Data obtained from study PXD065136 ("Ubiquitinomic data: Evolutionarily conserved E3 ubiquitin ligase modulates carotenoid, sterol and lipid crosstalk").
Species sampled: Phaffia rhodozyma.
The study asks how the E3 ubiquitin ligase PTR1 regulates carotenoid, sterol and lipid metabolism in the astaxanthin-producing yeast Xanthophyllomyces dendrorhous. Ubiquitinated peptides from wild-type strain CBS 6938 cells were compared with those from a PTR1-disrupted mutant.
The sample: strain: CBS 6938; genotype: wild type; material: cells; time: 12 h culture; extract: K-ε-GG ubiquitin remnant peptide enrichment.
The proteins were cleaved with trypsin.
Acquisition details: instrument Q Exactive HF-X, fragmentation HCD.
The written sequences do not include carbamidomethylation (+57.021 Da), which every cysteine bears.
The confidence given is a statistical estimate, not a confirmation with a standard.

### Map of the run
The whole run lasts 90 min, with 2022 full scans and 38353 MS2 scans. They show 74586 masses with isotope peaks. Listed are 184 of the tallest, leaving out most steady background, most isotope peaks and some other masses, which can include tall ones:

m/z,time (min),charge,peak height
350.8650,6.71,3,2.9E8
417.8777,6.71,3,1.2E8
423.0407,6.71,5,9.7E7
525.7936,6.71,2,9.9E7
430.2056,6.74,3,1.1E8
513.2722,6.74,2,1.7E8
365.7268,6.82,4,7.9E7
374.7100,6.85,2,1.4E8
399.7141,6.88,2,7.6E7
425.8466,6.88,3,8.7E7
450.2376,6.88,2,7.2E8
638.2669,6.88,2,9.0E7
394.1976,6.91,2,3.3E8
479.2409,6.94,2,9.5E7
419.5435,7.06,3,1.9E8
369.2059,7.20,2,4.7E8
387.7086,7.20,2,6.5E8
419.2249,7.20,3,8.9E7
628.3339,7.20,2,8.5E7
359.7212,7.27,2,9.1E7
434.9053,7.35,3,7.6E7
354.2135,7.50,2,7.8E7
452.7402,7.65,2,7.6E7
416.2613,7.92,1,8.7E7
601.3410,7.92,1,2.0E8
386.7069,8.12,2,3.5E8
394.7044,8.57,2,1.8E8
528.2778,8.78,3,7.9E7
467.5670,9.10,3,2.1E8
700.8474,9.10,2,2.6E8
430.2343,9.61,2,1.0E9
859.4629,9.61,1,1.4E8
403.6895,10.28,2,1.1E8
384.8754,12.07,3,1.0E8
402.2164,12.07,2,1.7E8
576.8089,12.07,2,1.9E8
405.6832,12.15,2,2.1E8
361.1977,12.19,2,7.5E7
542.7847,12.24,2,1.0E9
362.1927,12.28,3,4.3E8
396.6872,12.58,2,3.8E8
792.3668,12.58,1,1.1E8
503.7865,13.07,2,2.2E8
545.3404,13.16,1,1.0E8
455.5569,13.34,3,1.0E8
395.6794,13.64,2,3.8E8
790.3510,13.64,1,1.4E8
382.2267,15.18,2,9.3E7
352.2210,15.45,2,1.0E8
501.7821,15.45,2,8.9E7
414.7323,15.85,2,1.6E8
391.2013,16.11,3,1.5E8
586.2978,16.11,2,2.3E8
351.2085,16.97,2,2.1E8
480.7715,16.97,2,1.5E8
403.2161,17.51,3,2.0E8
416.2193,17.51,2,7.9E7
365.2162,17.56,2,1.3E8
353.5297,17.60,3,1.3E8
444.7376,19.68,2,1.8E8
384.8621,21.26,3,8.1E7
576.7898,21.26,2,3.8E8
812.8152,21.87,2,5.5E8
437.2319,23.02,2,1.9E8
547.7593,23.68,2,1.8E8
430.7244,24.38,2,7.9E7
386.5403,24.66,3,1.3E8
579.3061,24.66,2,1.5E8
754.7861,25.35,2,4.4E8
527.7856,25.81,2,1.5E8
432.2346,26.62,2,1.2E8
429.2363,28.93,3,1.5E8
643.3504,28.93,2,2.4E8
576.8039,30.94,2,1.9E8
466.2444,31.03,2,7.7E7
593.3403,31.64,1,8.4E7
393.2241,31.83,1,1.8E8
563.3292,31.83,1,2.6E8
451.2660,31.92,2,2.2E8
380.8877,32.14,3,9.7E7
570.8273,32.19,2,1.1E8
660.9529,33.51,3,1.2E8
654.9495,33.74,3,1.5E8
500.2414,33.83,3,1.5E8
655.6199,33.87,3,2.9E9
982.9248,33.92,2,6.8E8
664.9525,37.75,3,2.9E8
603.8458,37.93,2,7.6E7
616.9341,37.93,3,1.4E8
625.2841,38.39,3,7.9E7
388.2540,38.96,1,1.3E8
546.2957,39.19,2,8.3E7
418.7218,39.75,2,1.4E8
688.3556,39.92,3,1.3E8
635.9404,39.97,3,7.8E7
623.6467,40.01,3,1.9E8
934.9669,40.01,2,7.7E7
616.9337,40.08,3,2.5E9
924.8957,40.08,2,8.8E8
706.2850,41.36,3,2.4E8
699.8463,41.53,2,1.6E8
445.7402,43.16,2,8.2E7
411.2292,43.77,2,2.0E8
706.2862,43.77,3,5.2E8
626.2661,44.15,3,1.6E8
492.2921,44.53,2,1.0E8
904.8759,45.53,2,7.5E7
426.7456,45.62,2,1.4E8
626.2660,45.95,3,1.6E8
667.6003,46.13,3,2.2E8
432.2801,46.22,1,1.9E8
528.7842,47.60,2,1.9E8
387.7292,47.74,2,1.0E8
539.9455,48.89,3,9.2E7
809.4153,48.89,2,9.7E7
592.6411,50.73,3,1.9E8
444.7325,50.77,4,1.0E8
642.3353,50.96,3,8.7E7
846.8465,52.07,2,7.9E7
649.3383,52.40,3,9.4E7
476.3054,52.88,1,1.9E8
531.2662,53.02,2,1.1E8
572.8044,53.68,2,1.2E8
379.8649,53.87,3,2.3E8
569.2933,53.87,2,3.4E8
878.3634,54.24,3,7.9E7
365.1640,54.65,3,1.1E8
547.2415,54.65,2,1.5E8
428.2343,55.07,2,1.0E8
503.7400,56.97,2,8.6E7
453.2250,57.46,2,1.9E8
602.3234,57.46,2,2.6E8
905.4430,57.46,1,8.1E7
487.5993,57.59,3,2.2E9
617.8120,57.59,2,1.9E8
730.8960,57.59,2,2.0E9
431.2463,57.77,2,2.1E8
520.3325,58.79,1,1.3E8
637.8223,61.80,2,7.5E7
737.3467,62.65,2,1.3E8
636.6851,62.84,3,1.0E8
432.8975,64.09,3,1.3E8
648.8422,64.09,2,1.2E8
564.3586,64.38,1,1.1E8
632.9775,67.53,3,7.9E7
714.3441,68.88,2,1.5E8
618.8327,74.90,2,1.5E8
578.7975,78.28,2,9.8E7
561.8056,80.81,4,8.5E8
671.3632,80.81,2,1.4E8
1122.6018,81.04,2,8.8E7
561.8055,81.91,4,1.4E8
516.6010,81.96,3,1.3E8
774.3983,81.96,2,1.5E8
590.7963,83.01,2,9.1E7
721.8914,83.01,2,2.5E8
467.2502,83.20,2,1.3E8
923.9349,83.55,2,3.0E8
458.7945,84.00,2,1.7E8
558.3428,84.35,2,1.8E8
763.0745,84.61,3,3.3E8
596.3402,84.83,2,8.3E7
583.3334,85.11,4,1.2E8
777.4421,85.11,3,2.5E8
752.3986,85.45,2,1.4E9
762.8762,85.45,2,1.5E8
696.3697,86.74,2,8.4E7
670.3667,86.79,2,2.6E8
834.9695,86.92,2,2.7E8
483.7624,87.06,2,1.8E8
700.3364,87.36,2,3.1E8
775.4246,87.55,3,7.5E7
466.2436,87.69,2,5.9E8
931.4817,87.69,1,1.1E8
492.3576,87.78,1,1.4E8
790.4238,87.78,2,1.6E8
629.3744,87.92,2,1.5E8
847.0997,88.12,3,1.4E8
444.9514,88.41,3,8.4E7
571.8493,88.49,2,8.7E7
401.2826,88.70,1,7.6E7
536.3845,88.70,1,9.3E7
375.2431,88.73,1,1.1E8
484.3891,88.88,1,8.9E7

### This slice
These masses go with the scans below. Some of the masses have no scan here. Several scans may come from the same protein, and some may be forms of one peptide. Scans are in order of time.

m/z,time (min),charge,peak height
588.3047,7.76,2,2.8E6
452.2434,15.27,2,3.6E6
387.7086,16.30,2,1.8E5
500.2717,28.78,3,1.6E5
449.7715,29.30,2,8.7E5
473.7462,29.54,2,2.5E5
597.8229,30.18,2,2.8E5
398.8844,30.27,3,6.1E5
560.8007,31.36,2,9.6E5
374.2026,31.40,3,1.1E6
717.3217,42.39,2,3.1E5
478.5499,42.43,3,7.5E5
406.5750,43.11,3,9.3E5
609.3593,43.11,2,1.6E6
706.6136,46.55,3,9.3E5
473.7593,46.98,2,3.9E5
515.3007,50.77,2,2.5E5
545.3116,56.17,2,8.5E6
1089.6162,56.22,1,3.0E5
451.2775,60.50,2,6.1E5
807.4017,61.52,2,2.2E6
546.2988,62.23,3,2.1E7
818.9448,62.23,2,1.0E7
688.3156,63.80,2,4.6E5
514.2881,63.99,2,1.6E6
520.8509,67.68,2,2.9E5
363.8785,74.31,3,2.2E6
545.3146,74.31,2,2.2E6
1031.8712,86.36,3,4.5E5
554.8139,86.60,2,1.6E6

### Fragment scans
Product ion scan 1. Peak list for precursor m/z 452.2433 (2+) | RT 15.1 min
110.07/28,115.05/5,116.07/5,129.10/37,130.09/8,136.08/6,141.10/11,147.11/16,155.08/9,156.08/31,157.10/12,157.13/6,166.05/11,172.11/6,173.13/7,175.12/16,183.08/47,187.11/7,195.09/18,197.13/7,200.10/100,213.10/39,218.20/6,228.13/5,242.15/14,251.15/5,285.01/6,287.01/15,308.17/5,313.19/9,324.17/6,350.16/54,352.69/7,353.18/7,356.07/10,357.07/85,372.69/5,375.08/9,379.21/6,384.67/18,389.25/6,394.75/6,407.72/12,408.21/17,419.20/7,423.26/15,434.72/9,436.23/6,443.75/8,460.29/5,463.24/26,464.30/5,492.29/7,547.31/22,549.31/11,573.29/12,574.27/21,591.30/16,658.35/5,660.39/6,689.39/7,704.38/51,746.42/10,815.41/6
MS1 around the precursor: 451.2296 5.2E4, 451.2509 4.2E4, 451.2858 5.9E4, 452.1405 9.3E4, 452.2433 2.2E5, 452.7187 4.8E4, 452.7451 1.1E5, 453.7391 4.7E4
Peak annotations: 156.08 = y1 +H, 213.10 = y2 +G, 350.16 = y3 +H, 463.24 = y4 +I, 591.30 = y5 +Q, 704.38 = y6 +I, 352.69 = y6^2, 200.10 = b2 +AQ, 313.19 = b3 +I, 195.09 = y2-H2O, 574.27 = y5-NH3, 815.41 = y7-NH3, 408.21 = y7-NH3^2, 183.08 = b2-NH3, 172.11 = a2, 242.15 = internal QI, 251.15 = internal IH, 308.17 = internal IHG, 379.21 = internal QIH, 436.23 = internal QIHG, 492.29 = internal IQIH, 110.07 = imm H
Proposed peptides:
* AQIQIHGH, probability 99%
Protein: Translation initiation factor 1 (EIF-1/SUI1) (A0A0F7SUM9, Phaffia rhodozyma)

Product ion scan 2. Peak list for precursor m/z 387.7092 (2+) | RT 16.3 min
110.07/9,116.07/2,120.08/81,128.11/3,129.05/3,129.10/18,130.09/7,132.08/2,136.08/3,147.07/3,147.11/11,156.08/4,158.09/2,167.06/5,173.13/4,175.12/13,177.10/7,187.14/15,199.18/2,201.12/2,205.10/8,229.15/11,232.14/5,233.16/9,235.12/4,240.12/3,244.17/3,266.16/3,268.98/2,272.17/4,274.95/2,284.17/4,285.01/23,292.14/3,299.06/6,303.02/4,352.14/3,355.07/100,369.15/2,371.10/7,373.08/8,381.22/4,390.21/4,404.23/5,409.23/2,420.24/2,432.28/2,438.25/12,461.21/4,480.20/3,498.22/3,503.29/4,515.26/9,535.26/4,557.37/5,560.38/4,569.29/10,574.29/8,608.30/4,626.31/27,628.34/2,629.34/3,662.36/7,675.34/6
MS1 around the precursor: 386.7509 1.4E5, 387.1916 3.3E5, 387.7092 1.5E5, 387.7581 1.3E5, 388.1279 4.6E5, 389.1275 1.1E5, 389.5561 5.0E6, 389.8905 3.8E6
Peak annotations: 175.12 = y1 +R, 232.14 = y2 +G, 461.21 = y4 +ND, 574.29 = y5 +L, 675.34 = y6 +T, 201.12 = b2 +VT, 158.09 = y1-NH3, 173.13 = a2
Proposed peptides:
* VTLNDGR, probability 90%
Protein: Sm protein B (A0A0F7SMQ1, Phaffia rhodozyma)

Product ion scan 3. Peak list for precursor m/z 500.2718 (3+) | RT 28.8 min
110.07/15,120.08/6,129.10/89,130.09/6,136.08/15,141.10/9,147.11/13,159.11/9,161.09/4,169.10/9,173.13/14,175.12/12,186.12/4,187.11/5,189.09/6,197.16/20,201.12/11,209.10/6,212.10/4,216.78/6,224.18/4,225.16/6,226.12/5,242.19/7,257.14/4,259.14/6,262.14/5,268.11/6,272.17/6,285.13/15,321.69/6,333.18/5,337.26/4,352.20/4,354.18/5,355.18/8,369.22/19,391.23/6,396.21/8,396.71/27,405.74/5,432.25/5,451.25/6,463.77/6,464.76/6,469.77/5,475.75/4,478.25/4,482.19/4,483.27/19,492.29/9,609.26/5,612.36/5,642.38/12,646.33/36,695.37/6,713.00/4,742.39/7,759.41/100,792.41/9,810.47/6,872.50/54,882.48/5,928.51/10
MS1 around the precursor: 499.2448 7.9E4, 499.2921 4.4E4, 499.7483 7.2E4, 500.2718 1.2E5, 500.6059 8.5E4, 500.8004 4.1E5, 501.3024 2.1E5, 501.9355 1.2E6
Peak annotations: 147.11 = y1 +K, 262.14 = y2 +D, 333.18 = y3 +A, 432.25 = y4 +V, 928.51 = y10, 464.76 = y10^2, 451.25 = y14^3, 285.13 = b2 +FH, 129.10 = y1-H2O, 130.09 = y1-NH3, 475.75 = b10-H2O^2, 257.14 = a2, 110.07 = imm H, 120.08 = imm F
Proposed peptides:
* FHTGKPSAAAVVADK, probability 90%
Protein: Succinate dehydrogenase [ubiquinone] cytochrome b small subunit (A0A0F7SGB2, Phaffia rhodozyma)

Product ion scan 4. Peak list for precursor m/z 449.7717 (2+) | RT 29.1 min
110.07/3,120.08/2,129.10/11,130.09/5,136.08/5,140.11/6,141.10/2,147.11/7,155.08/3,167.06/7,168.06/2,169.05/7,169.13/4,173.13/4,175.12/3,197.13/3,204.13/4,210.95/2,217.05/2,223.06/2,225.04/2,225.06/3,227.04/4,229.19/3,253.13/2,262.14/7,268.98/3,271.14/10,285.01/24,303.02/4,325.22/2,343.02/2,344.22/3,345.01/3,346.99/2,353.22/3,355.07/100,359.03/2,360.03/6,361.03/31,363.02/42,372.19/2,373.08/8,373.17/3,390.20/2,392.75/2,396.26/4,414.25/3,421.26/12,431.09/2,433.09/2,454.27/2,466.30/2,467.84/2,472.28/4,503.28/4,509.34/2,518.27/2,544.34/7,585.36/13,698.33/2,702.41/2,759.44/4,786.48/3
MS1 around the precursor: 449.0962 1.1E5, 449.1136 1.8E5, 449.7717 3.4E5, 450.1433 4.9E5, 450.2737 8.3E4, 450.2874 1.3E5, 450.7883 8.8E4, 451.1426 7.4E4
Peak annotations: 147.11 = y1 +K, 262.14 = y2 +D, 472.28 = y4 +PL, 585.36 = y5 +L, 129.10 = y1-H2O, 130.09 = y1-NH3, 454.27 = y4-H2O
Proposed peptides:
* K[GG]ALPLDK, probability 75%
* none of these, probability 25%
Protein: TatD-related DNase (A0A0F7SUV5, Phaffia rhodozyma), if the peptide is right

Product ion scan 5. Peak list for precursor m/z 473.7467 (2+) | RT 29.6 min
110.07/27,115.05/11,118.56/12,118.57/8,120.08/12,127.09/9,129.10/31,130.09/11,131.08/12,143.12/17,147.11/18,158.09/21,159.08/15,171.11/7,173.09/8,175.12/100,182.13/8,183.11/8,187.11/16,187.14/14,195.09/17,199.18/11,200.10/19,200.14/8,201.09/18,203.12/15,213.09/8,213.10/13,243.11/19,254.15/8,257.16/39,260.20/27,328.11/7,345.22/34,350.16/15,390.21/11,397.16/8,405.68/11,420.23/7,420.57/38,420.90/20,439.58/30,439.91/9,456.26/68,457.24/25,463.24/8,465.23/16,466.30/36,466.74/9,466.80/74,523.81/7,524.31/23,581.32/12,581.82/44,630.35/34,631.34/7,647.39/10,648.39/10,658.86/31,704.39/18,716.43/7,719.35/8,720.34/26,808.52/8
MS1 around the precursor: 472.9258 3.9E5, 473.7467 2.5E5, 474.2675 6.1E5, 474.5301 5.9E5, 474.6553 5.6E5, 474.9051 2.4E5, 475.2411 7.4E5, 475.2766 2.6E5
Peak annotations: 213.10 = y2 +GH, 350.16 = y3 +H, 463.24 = y4 +I, 704.39 = y6 +IQ, 115.05 = b1 +[Carbamyl]-A, 243.11 = b2 +Q, 195.09 = y2-H2O, 465.23 = precursor-NH3^2, 110.07 = imm H
Proposed peptides:
* [Carbamyl]-AQIQIHGH, probability 40%
* none of these, probability 60%
Protein: Translation initiation factor 1 (EIF-1/SUI1) (A0A0F7SUM9, Phaffia rhodozyma), if the peptide is right

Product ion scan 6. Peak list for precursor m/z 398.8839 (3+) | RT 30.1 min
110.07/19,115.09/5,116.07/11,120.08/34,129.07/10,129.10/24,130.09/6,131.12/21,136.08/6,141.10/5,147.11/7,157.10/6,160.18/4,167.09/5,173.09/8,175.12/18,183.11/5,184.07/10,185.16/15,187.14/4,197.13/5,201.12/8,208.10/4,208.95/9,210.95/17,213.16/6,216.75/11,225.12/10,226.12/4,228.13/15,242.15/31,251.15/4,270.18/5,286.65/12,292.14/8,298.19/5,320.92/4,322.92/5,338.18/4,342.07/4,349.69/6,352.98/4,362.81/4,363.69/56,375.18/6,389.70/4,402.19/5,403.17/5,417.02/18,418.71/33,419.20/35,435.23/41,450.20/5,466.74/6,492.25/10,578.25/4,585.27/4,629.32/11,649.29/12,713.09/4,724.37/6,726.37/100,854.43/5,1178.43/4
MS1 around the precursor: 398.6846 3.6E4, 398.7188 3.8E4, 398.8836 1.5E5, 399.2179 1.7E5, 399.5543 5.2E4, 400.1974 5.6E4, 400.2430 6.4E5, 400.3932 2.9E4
Peak annotations: 175.12 = y1 +R, 338.18 = y2 +Y, 435.23 = y3 +P, 286.65 = y4^2 +H, 629.32 = y5 +G, 726.37 = y6 +P, 363.69 = y6^2, 854.43 = y7 +Q, 129.07 = b2 +AG, 228.13 = b3 +V, 419.20 = y7-NH3^2, 129.10 = internal GV-CO, 157.10 = internal GV, 185.16 = internal VL-CO, 213.16 = internal VL, 226.12 = internal QP, 242.15 = internal LQ, 270.18 = internal GVL, 292.14 = internal PGH, 110.07 = imm H, 136.08 = imm Y
Proposed peptides:
* AGVLQPGHPYR, probability 99%
Protein: RP-S16, MRPS16, rpsP (A0A0F7SJX7, Phaffia rhodozyma)

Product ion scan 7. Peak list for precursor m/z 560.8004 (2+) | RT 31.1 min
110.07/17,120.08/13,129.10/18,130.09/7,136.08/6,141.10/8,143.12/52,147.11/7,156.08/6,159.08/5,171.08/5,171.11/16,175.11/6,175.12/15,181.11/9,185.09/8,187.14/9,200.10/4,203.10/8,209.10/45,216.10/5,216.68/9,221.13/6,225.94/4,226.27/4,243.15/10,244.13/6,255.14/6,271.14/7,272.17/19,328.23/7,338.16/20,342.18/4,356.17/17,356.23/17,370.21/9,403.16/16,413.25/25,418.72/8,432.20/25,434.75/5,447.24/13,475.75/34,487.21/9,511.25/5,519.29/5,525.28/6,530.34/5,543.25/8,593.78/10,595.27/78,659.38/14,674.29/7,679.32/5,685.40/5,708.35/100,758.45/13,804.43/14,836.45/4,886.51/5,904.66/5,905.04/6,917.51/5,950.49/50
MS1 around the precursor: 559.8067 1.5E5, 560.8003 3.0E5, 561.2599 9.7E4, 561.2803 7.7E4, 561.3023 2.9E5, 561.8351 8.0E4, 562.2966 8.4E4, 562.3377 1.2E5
Peak annotations: 175.12 = y1 +R, 272.17 = y2 +P, 432.20 = y3 +C, 595.27 = y4 +Y, 708.35 = y5 +L, 950.49 = y6 +K[GG], 475.75 = y6^2, 525.28 = y7^2 +V, 171.11 = b2 +AV, 413.25 = b3 +K[GG], 255.14 = y2-NH3, 143.12 = a2, 328.23 = internal K[GG]L-CO, 356.23 = internal K[GG]L, 519.29 = internal K[GG]LY, 679.32 = internal K[GG]LYC, 136.08 = imm Y
Proposed peptides:
* AVK[GG]LYCPR, probability 99%
Protein: Casein kinase II subunit beta (A0A0F7SE49, Phaffia rhodozyma)

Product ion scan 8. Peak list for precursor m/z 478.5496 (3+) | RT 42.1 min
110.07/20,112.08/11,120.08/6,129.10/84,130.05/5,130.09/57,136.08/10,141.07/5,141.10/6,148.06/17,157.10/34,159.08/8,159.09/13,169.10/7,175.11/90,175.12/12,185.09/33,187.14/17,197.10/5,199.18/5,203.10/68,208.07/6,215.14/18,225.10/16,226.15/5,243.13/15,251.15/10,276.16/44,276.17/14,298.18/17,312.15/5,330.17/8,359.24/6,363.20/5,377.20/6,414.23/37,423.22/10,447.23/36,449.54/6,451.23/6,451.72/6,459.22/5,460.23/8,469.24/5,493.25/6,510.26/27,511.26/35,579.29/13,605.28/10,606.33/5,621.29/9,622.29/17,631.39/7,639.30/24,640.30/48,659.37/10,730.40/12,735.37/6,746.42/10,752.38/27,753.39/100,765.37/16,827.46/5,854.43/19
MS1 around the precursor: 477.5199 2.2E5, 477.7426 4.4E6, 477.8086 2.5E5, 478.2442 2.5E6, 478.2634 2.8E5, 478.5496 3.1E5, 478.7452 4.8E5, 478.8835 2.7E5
Peak annotations: 175.12 = y1 +R, 451.23 = y3 +FE, 579.29 = y4 +Q, 765.37 = y5 +W, 451.72 = y6^2 +H, 605.28 = y9^2 +GSY, 449.54 = y10^3 +H, 225.10 = b2 +SH, 197.10 = a2, 110.07 = imm H, 120.08 = imm F, 136.08 = imm Y, 159.09 = imm W
Proposed peptides:
* SHGSYHWQFER, probability 90%
Protein: Succinate dehydrogenase [ubiquinone] cytochrome b small subunit (A0A0F7SGB2, Phaffia rhodozyma)

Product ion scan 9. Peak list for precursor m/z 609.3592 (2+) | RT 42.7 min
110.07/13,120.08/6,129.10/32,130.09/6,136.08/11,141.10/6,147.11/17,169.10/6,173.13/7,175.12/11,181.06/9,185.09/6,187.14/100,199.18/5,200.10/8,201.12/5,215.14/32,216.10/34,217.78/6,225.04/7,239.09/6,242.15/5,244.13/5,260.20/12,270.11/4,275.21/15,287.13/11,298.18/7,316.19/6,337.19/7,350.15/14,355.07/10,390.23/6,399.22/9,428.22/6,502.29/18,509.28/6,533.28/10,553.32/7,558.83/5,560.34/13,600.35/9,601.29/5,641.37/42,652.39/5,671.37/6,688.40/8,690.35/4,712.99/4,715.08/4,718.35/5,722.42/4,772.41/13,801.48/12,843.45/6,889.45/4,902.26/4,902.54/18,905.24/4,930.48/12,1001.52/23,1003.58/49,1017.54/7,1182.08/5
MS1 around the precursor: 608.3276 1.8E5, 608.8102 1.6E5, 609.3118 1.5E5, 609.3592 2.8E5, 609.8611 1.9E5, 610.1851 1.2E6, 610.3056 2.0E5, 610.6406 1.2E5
Peak annotations: 147.11 = y1 +K, 275.21 = y2 +K, 390.23 = y3 +D, 560.34 = y5 +GL, 688.40 = y6 +Q, 801.48 = y7 +L, 902.54 = y8 +T, 1003.58 = y9 +T, 502.29 = y9^2, 558.83 = y10^2 +L, 215.14 = b2 +TL, 316.19 = b3 +T, 129.10 = y1-H2O, 130.09 = y1-NH3, 671.37 = y6-NH3, 298.18 = b3-H2O, 399.22 = b4-H2O, 187.14 = a2, 600.35 = precursor-H2O^2, 242.15 = internal LQ, 244.13 = internal DK
Proposed peptides:
* TLTTLQGLDKK, probability 99%
Protein: Translation initiation factor 1 (EIF-1/SUI1) (A0A0F7SUM9, Phaffia rhodozyma)

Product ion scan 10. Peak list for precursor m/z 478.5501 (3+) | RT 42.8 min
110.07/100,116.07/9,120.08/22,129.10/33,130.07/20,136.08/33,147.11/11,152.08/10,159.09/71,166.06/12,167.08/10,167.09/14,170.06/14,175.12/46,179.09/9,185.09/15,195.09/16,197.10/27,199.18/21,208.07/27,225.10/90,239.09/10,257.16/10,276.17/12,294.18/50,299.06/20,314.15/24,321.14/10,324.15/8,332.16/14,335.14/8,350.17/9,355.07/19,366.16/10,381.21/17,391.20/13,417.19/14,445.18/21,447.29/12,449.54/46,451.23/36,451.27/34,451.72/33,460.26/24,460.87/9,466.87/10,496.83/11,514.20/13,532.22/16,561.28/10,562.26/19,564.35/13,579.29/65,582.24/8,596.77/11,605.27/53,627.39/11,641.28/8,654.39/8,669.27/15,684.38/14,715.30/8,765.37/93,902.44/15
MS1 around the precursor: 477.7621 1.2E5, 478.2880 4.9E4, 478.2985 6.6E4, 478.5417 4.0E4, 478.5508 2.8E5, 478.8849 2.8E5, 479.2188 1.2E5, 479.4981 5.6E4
The same precursor as scan 8. The peaks in common include that scan's b2, y1, y3, y4, y5, y6^2, y9^2 and y10^3.
Peak annotations: 175.12 = y1 +R, 451.23 = y3 +FE, 579.29 = y4 +Q, 765.37 = y5 +W, 451.72 = y6^2 +H, 605.27 = y9^2 +GSY, 449.54 = y10^3 +H, 225.10 = b2 +SH, 532.22 = b5 +GSY, 669.27 = b6 +H, 335.14 = b6^2, 561.28 = y4-H2O, 562.26 = y4-NH3, 514.20 = b5-H2O, 197.10 = a2, 641.28 = a6, 167.09 = internal HG-CO, 195.09 = internal HG, 324.15 = internal HW, 445.18 = internal HGSY, 110.07 = imm H, 120.08 = imm F, 136.08 = imm Y, 159.09 = imm W
Proposed peptides:
* SHGSYHWQFER, probability 99%
Protein: Succinate dehydrogenase [ubiquinone] cytochrome b small subunit (A0A0F7SGB2, Phaffia rhodozyma)

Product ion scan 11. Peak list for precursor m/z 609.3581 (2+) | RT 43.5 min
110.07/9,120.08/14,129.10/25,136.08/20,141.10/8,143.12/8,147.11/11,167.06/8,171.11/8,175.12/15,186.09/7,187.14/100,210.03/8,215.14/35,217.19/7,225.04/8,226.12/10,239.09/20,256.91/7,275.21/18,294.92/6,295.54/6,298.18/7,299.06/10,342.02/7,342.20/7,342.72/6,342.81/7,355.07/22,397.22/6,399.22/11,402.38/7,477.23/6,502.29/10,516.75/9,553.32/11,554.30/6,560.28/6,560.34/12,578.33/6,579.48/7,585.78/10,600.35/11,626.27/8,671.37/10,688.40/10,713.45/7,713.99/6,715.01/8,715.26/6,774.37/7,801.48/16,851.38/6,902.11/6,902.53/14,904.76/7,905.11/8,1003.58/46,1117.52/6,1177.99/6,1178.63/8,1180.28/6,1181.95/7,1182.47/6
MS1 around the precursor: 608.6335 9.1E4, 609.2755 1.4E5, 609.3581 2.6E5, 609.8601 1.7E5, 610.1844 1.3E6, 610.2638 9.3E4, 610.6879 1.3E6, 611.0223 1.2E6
The same precursor as scan 9. The peaks in common include scan 9's y1, y2, y5, y6, y7, y8, y9 and y9^2.
Peak annotations: 147.11 = y1 +K, 275.21 = y2 +K, 560.34 = y5 +GLD, 688.40 = y6 +Q, 801.48 = y7 +L, 902.53 = y8 +T, 1003.58 = y9 +T, 502.29 = y9^2, 215.14 = b2 +TL, 129.10 = y1-H2O, 671.37 = y6-NH3, 298.18 = b3-H2O, 399.22 = b4-H2O, 187.14 = a2, 600.35 = precursor-H2O^2, 143.12 = internal GL-CO, 171.11 = internal GL, 186.09 = internal QG
Proposed peptides:
* TLTTLQGLDKK, probability 99%
Protein: Translation initiation factor 1 (EIF-1/SUI1) (A0A0F7SUM9, Phaffia rhodozyma)

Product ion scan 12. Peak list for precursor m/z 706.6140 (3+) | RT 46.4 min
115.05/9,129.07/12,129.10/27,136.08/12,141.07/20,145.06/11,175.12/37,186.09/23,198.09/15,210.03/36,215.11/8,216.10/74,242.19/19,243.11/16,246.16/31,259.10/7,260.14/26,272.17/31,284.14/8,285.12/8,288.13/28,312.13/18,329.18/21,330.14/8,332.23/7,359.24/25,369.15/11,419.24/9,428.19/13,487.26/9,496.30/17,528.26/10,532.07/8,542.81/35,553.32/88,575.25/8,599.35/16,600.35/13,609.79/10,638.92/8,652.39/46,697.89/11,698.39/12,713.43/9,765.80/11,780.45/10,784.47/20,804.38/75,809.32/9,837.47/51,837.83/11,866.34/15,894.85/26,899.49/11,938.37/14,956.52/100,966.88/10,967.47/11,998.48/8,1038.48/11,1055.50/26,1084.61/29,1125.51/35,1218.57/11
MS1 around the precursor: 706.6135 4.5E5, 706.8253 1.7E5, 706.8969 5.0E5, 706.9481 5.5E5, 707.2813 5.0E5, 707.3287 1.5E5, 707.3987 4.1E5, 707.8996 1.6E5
Peak annotations: nothing assigned
Proposed peptides: not identified

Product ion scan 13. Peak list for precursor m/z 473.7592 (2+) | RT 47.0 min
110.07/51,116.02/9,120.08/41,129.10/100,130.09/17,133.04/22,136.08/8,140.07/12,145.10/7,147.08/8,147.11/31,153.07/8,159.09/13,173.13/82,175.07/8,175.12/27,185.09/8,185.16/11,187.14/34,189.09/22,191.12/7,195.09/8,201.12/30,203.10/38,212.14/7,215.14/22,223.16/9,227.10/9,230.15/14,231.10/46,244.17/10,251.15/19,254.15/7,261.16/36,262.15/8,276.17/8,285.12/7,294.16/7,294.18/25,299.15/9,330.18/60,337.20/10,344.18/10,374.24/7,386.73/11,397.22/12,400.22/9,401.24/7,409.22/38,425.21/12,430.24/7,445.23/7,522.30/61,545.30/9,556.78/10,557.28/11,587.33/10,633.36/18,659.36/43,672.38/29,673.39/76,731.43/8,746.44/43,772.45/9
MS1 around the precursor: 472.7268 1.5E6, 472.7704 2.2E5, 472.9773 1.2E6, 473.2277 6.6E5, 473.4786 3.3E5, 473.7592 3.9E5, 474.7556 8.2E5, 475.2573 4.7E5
Peak annotations: 175.12 = y1 +R, 262.15 = y2 +S, 409.22 = y3 +F, 522.30 = y4 +L, 659.36 = y5 +H, 330.18 = y5^2, 772.45 = y6 +L, 386.73 = y6^2, 430.24 = y7^2 +S, 175.07 = b2 +SS, 425.21 = b4 +LH, 147.08 = a2, 397.22 = a4, 110.07 = imm H, 120.08 = imm F
Proposed peptides:
* SSLHLFSR, probability 99%
Protein: Nuclear matrix protein (A0A0F7SU71, Phaffia rhodozyma)

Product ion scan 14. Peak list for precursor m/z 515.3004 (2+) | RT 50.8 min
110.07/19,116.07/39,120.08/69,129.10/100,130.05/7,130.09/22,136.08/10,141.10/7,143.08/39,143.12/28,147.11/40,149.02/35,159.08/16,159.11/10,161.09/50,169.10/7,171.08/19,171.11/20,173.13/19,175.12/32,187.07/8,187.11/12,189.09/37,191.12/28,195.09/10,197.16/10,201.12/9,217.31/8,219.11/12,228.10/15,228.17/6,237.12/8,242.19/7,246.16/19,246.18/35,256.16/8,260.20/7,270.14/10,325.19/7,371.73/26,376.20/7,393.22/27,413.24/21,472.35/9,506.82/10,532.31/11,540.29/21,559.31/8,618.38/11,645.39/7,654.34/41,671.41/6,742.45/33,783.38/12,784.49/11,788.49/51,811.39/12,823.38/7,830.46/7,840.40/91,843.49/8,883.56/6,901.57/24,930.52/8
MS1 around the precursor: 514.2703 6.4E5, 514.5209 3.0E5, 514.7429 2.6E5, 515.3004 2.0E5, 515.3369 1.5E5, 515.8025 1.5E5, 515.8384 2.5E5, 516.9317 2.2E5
Peak annotations: 147.11 = y1 +K, 532.31 = y5, 645.39 = y6 +L, 742.45 = y7 +P, 371.73 = y7^2, 843.49 = y8 +T, 930.52 = y9 +S, 187.11 = b2 +VS, 129.10 = y1-H2O, 130.09 = y1-NH3, 413.24 = y8-H2O^2, 169.10 = b2-H2O, 270.14 = b3-H2O, 159.11 = a2
Proposed peptides:
* VSTPLNLASK, probability 99%
Protein: Translation initiation factor 1 (EIF-1/SUI1) (A0A0F7SUM9, Phaffia rhodozyma)
Likely interfering peptide: STGENFFAR (2+, m/z 514.74): 175.12 = y1, 189.09 = b2, 246.16 = y2, 393.22 = y3, 540.29 = y4, 654.34 = y5, 783.38 = y6, 840.40 = y7

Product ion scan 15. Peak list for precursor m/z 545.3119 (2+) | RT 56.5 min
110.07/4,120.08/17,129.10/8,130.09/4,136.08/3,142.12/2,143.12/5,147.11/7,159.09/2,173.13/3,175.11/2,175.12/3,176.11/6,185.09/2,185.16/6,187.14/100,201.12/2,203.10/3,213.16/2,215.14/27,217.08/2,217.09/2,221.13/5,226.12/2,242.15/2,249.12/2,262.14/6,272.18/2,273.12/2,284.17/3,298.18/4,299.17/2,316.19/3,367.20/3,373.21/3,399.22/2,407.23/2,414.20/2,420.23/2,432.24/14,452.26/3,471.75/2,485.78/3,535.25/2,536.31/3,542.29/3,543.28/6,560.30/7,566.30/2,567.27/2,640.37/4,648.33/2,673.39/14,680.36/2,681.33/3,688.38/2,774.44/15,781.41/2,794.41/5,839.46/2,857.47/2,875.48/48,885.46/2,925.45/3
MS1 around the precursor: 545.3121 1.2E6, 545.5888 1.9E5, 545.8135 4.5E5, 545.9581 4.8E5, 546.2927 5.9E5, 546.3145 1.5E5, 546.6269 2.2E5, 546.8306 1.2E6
Relative to scan 11, the neutral mass is about 128.09 Da lighter. Shared peaks include scan 11's b2 and y1. Shifted by that mass: scan 11's y5 to 432.24 (y4 here), y6 to 560.30 (y5 here), y7 to 673.39 (y6 here), y8 to 774.44 (y7 here), y9 to 875.48 (y8 here).
Peak annotations: 147.11 = y1 +K, 262.14 = y2 +D, 432.24 = y4 +GL, 560.30 = y5 +Q, 673.39 = y6 +L, 774.44 = y7 +T, 875.48 = y8 +T, 215.14 = b2 +TL, 316.19 = b3 +T, 129.10 = y1-H2O, 130.09 = y1-NH3, 542.29 = y5-H2O, 543.28 = y5-NH3, 857.47 = y8-H2O, 485.78 = y9-H2O^2, 298.18 = b3-H2O, 399.22 = b4-H2O, 640.37 = b6-H2O, 187.14 = a2, 536.31 = precursor-H2O^2, 175.11 = internal TT-CO, 185.09 = internal TT-H2O, 203.10 = internal TT, 242.15 = internal LQ, 299.17 = internal LQG, 414.20 = internal QGLD
Proposed peptides:
* TLTTLQGLDK, probability 99%
Protein: Translation initiation factor 1 (EIF-1/SUI1) (A0A0F7SUM9, Phaffia rhodozyma)

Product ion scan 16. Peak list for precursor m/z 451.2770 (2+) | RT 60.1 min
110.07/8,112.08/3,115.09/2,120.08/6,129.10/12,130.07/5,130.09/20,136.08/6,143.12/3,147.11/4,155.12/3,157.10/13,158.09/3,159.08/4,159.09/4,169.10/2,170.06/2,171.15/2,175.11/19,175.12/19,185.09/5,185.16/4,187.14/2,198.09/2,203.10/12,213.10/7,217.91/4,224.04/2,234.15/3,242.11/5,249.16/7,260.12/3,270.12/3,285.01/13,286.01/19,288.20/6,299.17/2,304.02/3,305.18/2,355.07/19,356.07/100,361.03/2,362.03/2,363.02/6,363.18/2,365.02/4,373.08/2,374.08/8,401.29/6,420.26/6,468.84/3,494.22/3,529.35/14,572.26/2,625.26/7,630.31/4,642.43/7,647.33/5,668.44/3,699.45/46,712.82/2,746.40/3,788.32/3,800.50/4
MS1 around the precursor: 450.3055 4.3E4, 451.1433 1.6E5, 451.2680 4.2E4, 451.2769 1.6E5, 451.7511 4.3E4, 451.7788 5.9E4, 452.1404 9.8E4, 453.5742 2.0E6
Peak annotations: 175.12 = y1 +R, 288.20 = y2 +L, 401.29 = y3 +L, 529.35 = y4 +Q, 642.43 = y5 +L, 699.45 = y6 +G, 800.50 = y7 +T, 203.10 = b2 +TT, 260.12 = b3 +G, 158.09 = y1-NH3, 185.09 = b2-H2O, 242.11 = b3-H2O, 175.11 = a2, 299.17 = internal GLQ
Proposed peptides:
* TTGLQLLR, probability 99%
Protein: Nuclear matrix protein (A0A0F7SU71, Phaffia rhodozyma)
Likely interfering peptide: LYMMMGR (2+, m/z 451.21): 363.18 = y3, 494.22 = y4, 625.26 = y5, 788.32 = y6

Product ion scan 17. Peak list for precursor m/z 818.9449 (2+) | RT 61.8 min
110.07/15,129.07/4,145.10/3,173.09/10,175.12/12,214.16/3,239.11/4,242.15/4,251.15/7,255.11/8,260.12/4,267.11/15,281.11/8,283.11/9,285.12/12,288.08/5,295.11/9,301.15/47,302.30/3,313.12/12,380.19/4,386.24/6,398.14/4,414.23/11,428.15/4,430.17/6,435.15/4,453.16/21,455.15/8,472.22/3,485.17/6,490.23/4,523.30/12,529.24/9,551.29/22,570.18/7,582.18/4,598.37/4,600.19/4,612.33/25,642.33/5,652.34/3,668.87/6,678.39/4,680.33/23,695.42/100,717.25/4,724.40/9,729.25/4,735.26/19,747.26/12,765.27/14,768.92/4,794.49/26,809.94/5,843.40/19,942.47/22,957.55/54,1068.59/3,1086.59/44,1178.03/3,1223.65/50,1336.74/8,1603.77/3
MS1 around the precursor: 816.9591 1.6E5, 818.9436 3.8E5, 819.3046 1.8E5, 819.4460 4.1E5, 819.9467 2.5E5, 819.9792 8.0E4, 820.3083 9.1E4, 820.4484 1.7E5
Peak annotations: 175.12 = y1 +R, 598.37 = y6, 695.42 = y7 +P, 794.49 = y8 +V, 957.55 = y9 +Y, 1086.59 = y10 +E, 1223.65 = y11 +H, 612.33 = y11^2, 1336.74 = y12 +I, 668.87 = y12^2, 173.09 = b2 +TA, 301.15 = b3 +Q, 414.23 = b4 +I, 551.29 = b5 +H, 680.33 = b6 +E, 843.40 = b7 +Y, 942.47 = b8 +V, 678.39 = y7-NH3, 1068.59 = y10-H2O, 145.10 = a2, 386.24 = a4, 523.30 = a5, 652.34 = a6, 809.94 = precursor-H2O^2, 214.16 = internal QI-CO, 239.11 = internal HE-CO, 242.15 = internal QI, 251.15 = internal IH, 267.11 = internal HE, 380.19 = internal IHE, 430.17 = internal HEY, 529.24 = internal HEYV, 110.07 = imm H
Proposed peptides:
* TAQIHEYVPGGPVLR, probability 99%
Protein: Succinate dehydrogenase [ubiquinone] cytochrome b small subunit (A0A0F7SGB2, Phaffia rhodozyma)

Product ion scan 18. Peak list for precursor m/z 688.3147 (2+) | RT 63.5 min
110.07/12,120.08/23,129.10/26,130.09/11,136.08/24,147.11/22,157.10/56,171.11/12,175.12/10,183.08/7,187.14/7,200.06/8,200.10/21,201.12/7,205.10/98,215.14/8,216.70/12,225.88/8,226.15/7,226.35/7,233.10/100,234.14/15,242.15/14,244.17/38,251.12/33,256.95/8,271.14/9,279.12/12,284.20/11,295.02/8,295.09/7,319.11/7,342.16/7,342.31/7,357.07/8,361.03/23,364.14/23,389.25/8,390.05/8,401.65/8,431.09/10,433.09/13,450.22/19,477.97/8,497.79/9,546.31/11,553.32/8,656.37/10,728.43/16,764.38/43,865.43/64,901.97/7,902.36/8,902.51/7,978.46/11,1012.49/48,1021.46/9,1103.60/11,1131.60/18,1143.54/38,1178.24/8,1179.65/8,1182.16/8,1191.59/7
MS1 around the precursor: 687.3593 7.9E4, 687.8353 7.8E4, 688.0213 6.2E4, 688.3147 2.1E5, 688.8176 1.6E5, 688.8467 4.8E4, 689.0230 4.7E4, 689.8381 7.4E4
Peak annotations: 147.11 = y1 +K, 234.14 = y2 +S, 450.22 = y4 +SE, 764.38 = y8, 865.43 = y9 +T, 1012.49 = y10 +F, 1143.54 = y11 +M, 233.10 = b2 +TM, 364.14 = b3 +M, 129.10 = y1-H2O, 130.09 = y1-NH3, 205.10 = a2, 201.12 = internal SL, 251.12 = internal MF-CO, 279.12 = internal MF, 120.08 = imm F
Proposed peptides:
* TMMFTGGSLSESK, probability 99%
Protein: TatD-related DNase (A0A0F7SUV5, Phaffia rhodozyma)

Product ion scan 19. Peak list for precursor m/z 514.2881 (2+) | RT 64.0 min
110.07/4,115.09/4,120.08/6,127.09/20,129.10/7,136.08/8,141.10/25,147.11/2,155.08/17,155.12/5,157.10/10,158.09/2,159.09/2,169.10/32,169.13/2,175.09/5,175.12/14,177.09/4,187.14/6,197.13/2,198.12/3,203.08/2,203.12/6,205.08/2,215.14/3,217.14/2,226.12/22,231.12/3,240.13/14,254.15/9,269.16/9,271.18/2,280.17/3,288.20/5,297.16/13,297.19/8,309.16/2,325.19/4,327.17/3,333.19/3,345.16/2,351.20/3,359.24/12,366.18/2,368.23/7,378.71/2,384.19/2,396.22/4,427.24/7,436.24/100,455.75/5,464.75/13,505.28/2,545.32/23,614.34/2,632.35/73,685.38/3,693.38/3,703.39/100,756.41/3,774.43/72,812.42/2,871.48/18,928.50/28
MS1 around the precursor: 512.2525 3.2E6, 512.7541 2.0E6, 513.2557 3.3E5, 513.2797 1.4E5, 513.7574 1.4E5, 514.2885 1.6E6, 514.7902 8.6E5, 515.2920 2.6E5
Peak annotations: 175.12 = y1 +R, 288.20 = y2 +L, 359.24 = y3 +A, 545.32 = y4 +W, 632.35 = y5 +S, 703.39 = y6 +A, 774.43 = y7 +A, 871.48 = y8 +P, 436.24 = y8^2, 928.50 = y9 +G, 464.75 = y9^2, 157.10 = b2 +VG, 254.15 = b3 +P, 325.19 = b4 +A, 396.22 = b5 +A, 158.09 = y1-NH3, 271.18 = y2-NH3, 614.34 = y5-H2O, 685.38 = y6-H2O, 756.41 = y7-H2O, 378.71 = y7-H2O^2, 427.24 = y8-H2O^2, 455.75 = y9-H2O^2, 129.10 = a2, 297.19 = a4, 368.23 = a5, 505.28 = precursor-H2O^2, 127.09 = internal GP-CO, 141.10 = internal PA-CO, 155.08 = internal GP, 169.10 = internal PA, 226.12 = internal GPA, 240.13 = internal PAA, 297.16 = internal GPAA, 327.17 = internal PAAS, 345.16 = internal ASW, 159.09 = imm W
Proposed peptides:
* VGPAASWALR, probability 99%
Protein: Succinate dehydrogenase [ubiquinone] cytochrome b small subunit (A0A0F7SGB2, Phaffia rhodozyma)

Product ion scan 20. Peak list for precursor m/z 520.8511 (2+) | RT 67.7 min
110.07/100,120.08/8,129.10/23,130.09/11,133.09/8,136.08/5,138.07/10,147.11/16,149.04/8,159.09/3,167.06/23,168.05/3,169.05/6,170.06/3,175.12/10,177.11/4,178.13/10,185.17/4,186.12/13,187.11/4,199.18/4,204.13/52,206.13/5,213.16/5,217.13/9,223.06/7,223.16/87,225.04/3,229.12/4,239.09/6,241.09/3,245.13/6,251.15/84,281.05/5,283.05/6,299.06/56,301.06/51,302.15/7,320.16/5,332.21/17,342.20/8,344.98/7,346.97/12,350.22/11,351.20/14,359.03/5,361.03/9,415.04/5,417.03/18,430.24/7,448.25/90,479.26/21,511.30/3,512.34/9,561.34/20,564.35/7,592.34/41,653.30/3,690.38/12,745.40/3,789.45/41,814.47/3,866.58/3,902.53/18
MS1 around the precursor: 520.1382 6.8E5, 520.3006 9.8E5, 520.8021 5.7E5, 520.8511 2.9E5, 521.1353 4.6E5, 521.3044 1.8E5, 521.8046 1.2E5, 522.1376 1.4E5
Peak annotations: 175.12 = y1 +R, 866.58 = b8, 512.34 = precursor-NH3^2
Proposed peptides:
* RTLGLVILR, probability 60%
* none of these, probability 40%
Protein: Sm protein B (A0A0F7SMQ1, Phaffia rhodozyma), if the peptide is right
Likely interfering peptide: HLVELPFGK (2+, m/z 520.30): 147.11 = y1, 204.13 = y2, 251.15 = b2, 350.22 = b3, 351.20 = y3, 448.25 = y4, 479.26 = b4, 561.34 = y5, 592.34 = b5, 690.38 = y6, 789.45 = y7, 902.53 = y8

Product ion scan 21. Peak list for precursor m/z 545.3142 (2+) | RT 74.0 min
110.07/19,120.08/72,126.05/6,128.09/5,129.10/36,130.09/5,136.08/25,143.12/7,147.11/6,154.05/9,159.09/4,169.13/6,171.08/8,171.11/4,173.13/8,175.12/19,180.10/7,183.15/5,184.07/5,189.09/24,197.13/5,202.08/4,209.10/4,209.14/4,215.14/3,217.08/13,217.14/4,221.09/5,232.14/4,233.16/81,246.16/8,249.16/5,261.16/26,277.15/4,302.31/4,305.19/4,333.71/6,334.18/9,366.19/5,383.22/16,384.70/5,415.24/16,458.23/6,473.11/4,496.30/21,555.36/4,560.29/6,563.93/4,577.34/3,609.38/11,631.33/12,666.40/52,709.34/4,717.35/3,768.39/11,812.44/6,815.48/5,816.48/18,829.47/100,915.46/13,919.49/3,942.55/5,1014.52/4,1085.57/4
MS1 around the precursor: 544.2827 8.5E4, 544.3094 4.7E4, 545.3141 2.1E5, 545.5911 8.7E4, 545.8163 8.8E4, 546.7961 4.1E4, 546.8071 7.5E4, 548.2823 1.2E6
Peak annotations: 175.12 = y1 +R, 246.16 = y2 +A, 383.22 = y3 +H, 496.30 = y4 +I, 609.38 = y5 +L, 305.19 = y5^2, 666.40 = y6 +G, 333.71 = y6^2, 829.47 = y7 +Y, 415.24 = y7^2, 942.55 = y8 +L, 261.16 = b2 +FL, 366.19 = y3-NH3, 812.44 = y7-NH3, 233.16 = a2, 143.12 = internal GL-CO, 171.11 = internal GL, 209.10 = internal HA, 221.09 = internal YG, 249.16 = internal LY-CO, 277.15 = internal LY, 334.18 = internal LYG, 110.07 = imm H, 120.08 = imm F, 136.08 = imm Y
Proposed peptides:
* FLYGLIHAR, probability 99%
Protein: Casein kinase II subunit beta (A0A0F7SE49, Phaffia rhodozyma)
Likely interfering peptide: SEGGSMAVFHAAAWGR (3+, m/z 545.26): 217.08 = b2, 232.14 = y2, 560.29 = y5, 631.33 = y6, 768.39 = y7, 915.46 = y8, 1014.52 = y9

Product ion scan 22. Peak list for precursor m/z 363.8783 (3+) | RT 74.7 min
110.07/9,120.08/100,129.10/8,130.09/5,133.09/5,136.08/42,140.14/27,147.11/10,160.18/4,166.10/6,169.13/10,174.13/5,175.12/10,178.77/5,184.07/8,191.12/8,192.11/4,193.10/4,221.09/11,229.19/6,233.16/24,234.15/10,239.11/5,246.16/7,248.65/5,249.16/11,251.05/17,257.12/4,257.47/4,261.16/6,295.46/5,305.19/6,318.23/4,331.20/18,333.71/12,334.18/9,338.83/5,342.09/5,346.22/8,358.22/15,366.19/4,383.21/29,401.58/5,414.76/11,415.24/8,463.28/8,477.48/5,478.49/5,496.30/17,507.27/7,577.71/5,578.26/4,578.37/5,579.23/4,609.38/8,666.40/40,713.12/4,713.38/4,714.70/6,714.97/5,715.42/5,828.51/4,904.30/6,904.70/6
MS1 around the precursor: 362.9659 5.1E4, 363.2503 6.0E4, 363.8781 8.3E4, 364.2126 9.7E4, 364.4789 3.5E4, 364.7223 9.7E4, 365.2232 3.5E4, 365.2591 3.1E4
The same neutral mass as scan 21, in a different charge state. Recurring here: scan 21's y2, y3, y4, y5, y5^2, y6, y6^2 and y7^2.
Peak annotations: 175.12 = y1 +R, 246.16 = y2 +A, 383.21 = y3 +H, 192.11 = y3^2, 496.30 = y4 +I, 248.65 = y4^2, 609.38 = y5 +L, 305.19 = y5^2, 666.40 = y6 +G, 333.71 = y6^2, 415.24 = y7^2 +Y, 261.16 = b2 +FL, 366.19 = y3-NH3, 233.16 = a2, 193.10 = internal YG-CO, 221.09 = internal YG, 334.18 = internal LYG, 110.07 = imm H, 120.08 = imm F, 136.08 = imm Y
Proposed peptides:
* FLYGLIHAR, probability 99%
Protein: Casein kinase II subunit beta (A0A0F7SE49, Phaffia rhodozyma)

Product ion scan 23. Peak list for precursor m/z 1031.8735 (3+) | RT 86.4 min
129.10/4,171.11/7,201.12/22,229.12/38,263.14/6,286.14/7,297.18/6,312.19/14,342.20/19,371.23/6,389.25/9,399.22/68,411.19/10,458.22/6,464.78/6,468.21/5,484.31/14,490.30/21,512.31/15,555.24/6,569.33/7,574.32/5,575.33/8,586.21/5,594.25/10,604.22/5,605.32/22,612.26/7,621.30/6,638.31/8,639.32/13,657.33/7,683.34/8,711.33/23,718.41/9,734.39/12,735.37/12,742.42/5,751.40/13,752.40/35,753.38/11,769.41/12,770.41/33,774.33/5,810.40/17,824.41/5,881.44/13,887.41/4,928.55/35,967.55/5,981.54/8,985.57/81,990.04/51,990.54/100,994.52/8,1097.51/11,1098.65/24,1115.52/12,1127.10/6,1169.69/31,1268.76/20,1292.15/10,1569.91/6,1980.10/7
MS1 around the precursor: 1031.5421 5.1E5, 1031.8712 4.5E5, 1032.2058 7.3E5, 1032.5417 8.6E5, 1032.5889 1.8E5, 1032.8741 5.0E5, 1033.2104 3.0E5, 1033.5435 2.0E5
Peak annotations: 389.25 = y2 +K[GG]K, 490.30 = y3 +T, 605.32 = y4 +D, 718.41 = y5 +I, 928.55 = y7 +PL, 464.78 = y7^2, 985.57 = y8 +G, 1098.65 = y9 +I, 1169.69 = y10 +A, 1268.76 = y11 +V, 990.04 = y19^2, 229.12 = b2 +DL, 342.20 = b3 +L, 399.22 = b4 +G, 512.31 = b5 +I, 569.33 = b6 +G, 1115.52 = b12, 129.10 = y1-H2O, 967.55 = y8-H2O, 824.41 = b9-H2O, 881.44 = b10-H2O, 1097.51 = b12-H2O, 201.12 = a2, 371.23 = a4, 484.31 = a5, 171.11 = internal LG, 411.19 = internal SEPP, 468.21 = internal PPSEG, 555.24 = internal PPSEGS, 990.54 = y19^2 isotope
Proposed peptides:
* DLLGIGGSEGSEPPSEGSGVVAIGPLIDTK[GG]K, probability 99%
Protein: Uncharacterized protein (A0A0F7SN50, Phaffia rhodozyma)

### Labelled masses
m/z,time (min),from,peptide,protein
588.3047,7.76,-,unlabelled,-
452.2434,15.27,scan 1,AQIQIHGH,Translation initiation factor 1 (EIF-1/SUI1) (A0A0F7SUM9)
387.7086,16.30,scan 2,VTLNDGR,Sm protein B (A0A0F7SMQ1)
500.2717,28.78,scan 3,FHTGKPSAAAVVADK,Succinate dehydrogenase [ubiquinone] cytochrome b small subunit (A0A0F7SGB2)
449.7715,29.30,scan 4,K[GG]ALPLDK (uncertain),"TatD-related DNase (A0A0F7SUV5), if the peptide is right"
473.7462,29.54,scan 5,[Carbamyl]-AQIQIHGH (only a guess),"Translation initiation factor 1 (EIF-1/SUI1) (A0A0F7SUM9), if the peptide is right"
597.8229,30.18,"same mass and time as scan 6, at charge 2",AGVLQPGHPYR,"RP-S16, MRPS16, rpsP (A0A0F7SJX7)"
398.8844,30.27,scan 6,AGVLQPGHPYR,"RP-S16, MRPS16, rpsP (A0A0F7SJX7)"
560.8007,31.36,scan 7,AVK[GG]LYCPR,Casein kinase II subunit beta (A0A0F7SE49)
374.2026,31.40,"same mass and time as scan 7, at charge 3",AVK[GG]LYCPR,Casein kinase II subunit beta (A0A0F7SE49)
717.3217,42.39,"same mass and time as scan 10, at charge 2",SHGSYHWQFER,Succinate dehydrogenase [ubiquinone] cytochrome b small subunit (A0A0F7SGB2)
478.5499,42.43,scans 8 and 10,SHGSYHWQFER,Succinate dehydrogenase [ubiquinone] cytochrome b small subunit (A0A0F7SGB2)
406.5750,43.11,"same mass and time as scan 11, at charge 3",TLTTLQGLDKK,Translation initiation factor 1 (EIF-1/SUI1) (A0A0F7SUM9)
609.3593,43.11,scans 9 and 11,TLTTLQGLDKK,Translation initiation factor 1 (EIF-1/SUI1) (A0A0F7SUM9)
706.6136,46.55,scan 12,unlabelled,-
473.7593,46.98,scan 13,SSLHLFSR,Nuclear matrix protein (A0A0F7SU71)
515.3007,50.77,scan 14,VSTPLNLASK,Translation initiation factor 1 (EIF-1/SUI1) (A0A0F7SUM9)
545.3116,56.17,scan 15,TLTTLQGLDK,Translation initiation factor 1 (EIF-1/SUI1) (A0A0F7SUM9)
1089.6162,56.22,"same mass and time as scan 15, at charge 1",TLTTLQGLDK,Translation initiation factor 1 (EIF-1/SUI1) (A0A0F7SUM9)
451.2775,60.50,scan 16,TTGLQLLR,Nuclear matrix protein (A0A0F7SU71)
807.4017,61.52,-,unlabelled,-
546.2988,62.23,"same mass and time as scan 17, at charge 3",TAQIHEYVPGGPVLR,Succinate dehydrogenase [ubiquinone] cytochrome b small subunit (A0A0F7SGB2)
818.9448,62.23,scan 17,TAQIHEYVPGGPVLR,Succinate dehydrogenase [ubiquinone] cytochrome b small subunit (A0A0F7SGB2)
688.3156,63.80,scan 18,TMMFTGGSLSESK,TatD-related DNase (A0A0F7SUV5)
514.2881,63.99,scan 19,VGPAASWALR,Succinate dehydrogenase [ubiquinone] cytochrome b small subunit (A0A0F7SGB2)
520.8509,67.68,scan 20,RTLGLVILR (uncertain),"Sm protein B (A0A0F7SMQ1), if the peptide is right"
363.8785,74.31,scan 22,FLYGLIHAR,Casein kinase II subunit beta (A0A0F7SE49)
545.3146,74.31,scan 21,FLYGLIHAR,Casein kinase II subunit beta (A0A0F7SE49)
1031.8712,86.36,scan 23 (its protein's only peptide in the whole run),DLLGIGGSEGSEPPSEGSGVVAIGPLIDTK[GG]K,Uncharacterized protein (A0A0F7SN50) (rests on one peptide)
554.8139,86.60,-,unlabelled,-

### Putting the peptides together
- Scans 1, 9, 11, 14 and 15: 4 peptides of Translation initiation factor 1 (EIF-1/SUI1) (A0A0F7SUM9, Phaffia rhodozyma). These scans cover residues 33-42, 78-88 and 145-152 of its 152 residues. Scan 5 may belong here too.
- Scans 3, 8, 10, 17 and 19: 4 peptides of Succinate dehydrogenase [ubiquinone] cytochrome b small subunit (A0A0F7SGB2, Phaffia rhodozyma). These scans cover residues 26-55, 70-80 and 136-145 of its 175 residues.
- Scans 7, 21 and 22: 2 peptides of Casein kinase II subunit beta (A0A0F7SE49, Phaffia rhodozyma). These scans cover residues 86-94 and 140-147 of its 318 residues.
- Scans 13 and 16: 2 peptides of Nuclear matrix protein (A0A0F7SU71, Phaffia rhodozyma). These scans cover residues 159-166 and 630-637 of its 819 residues.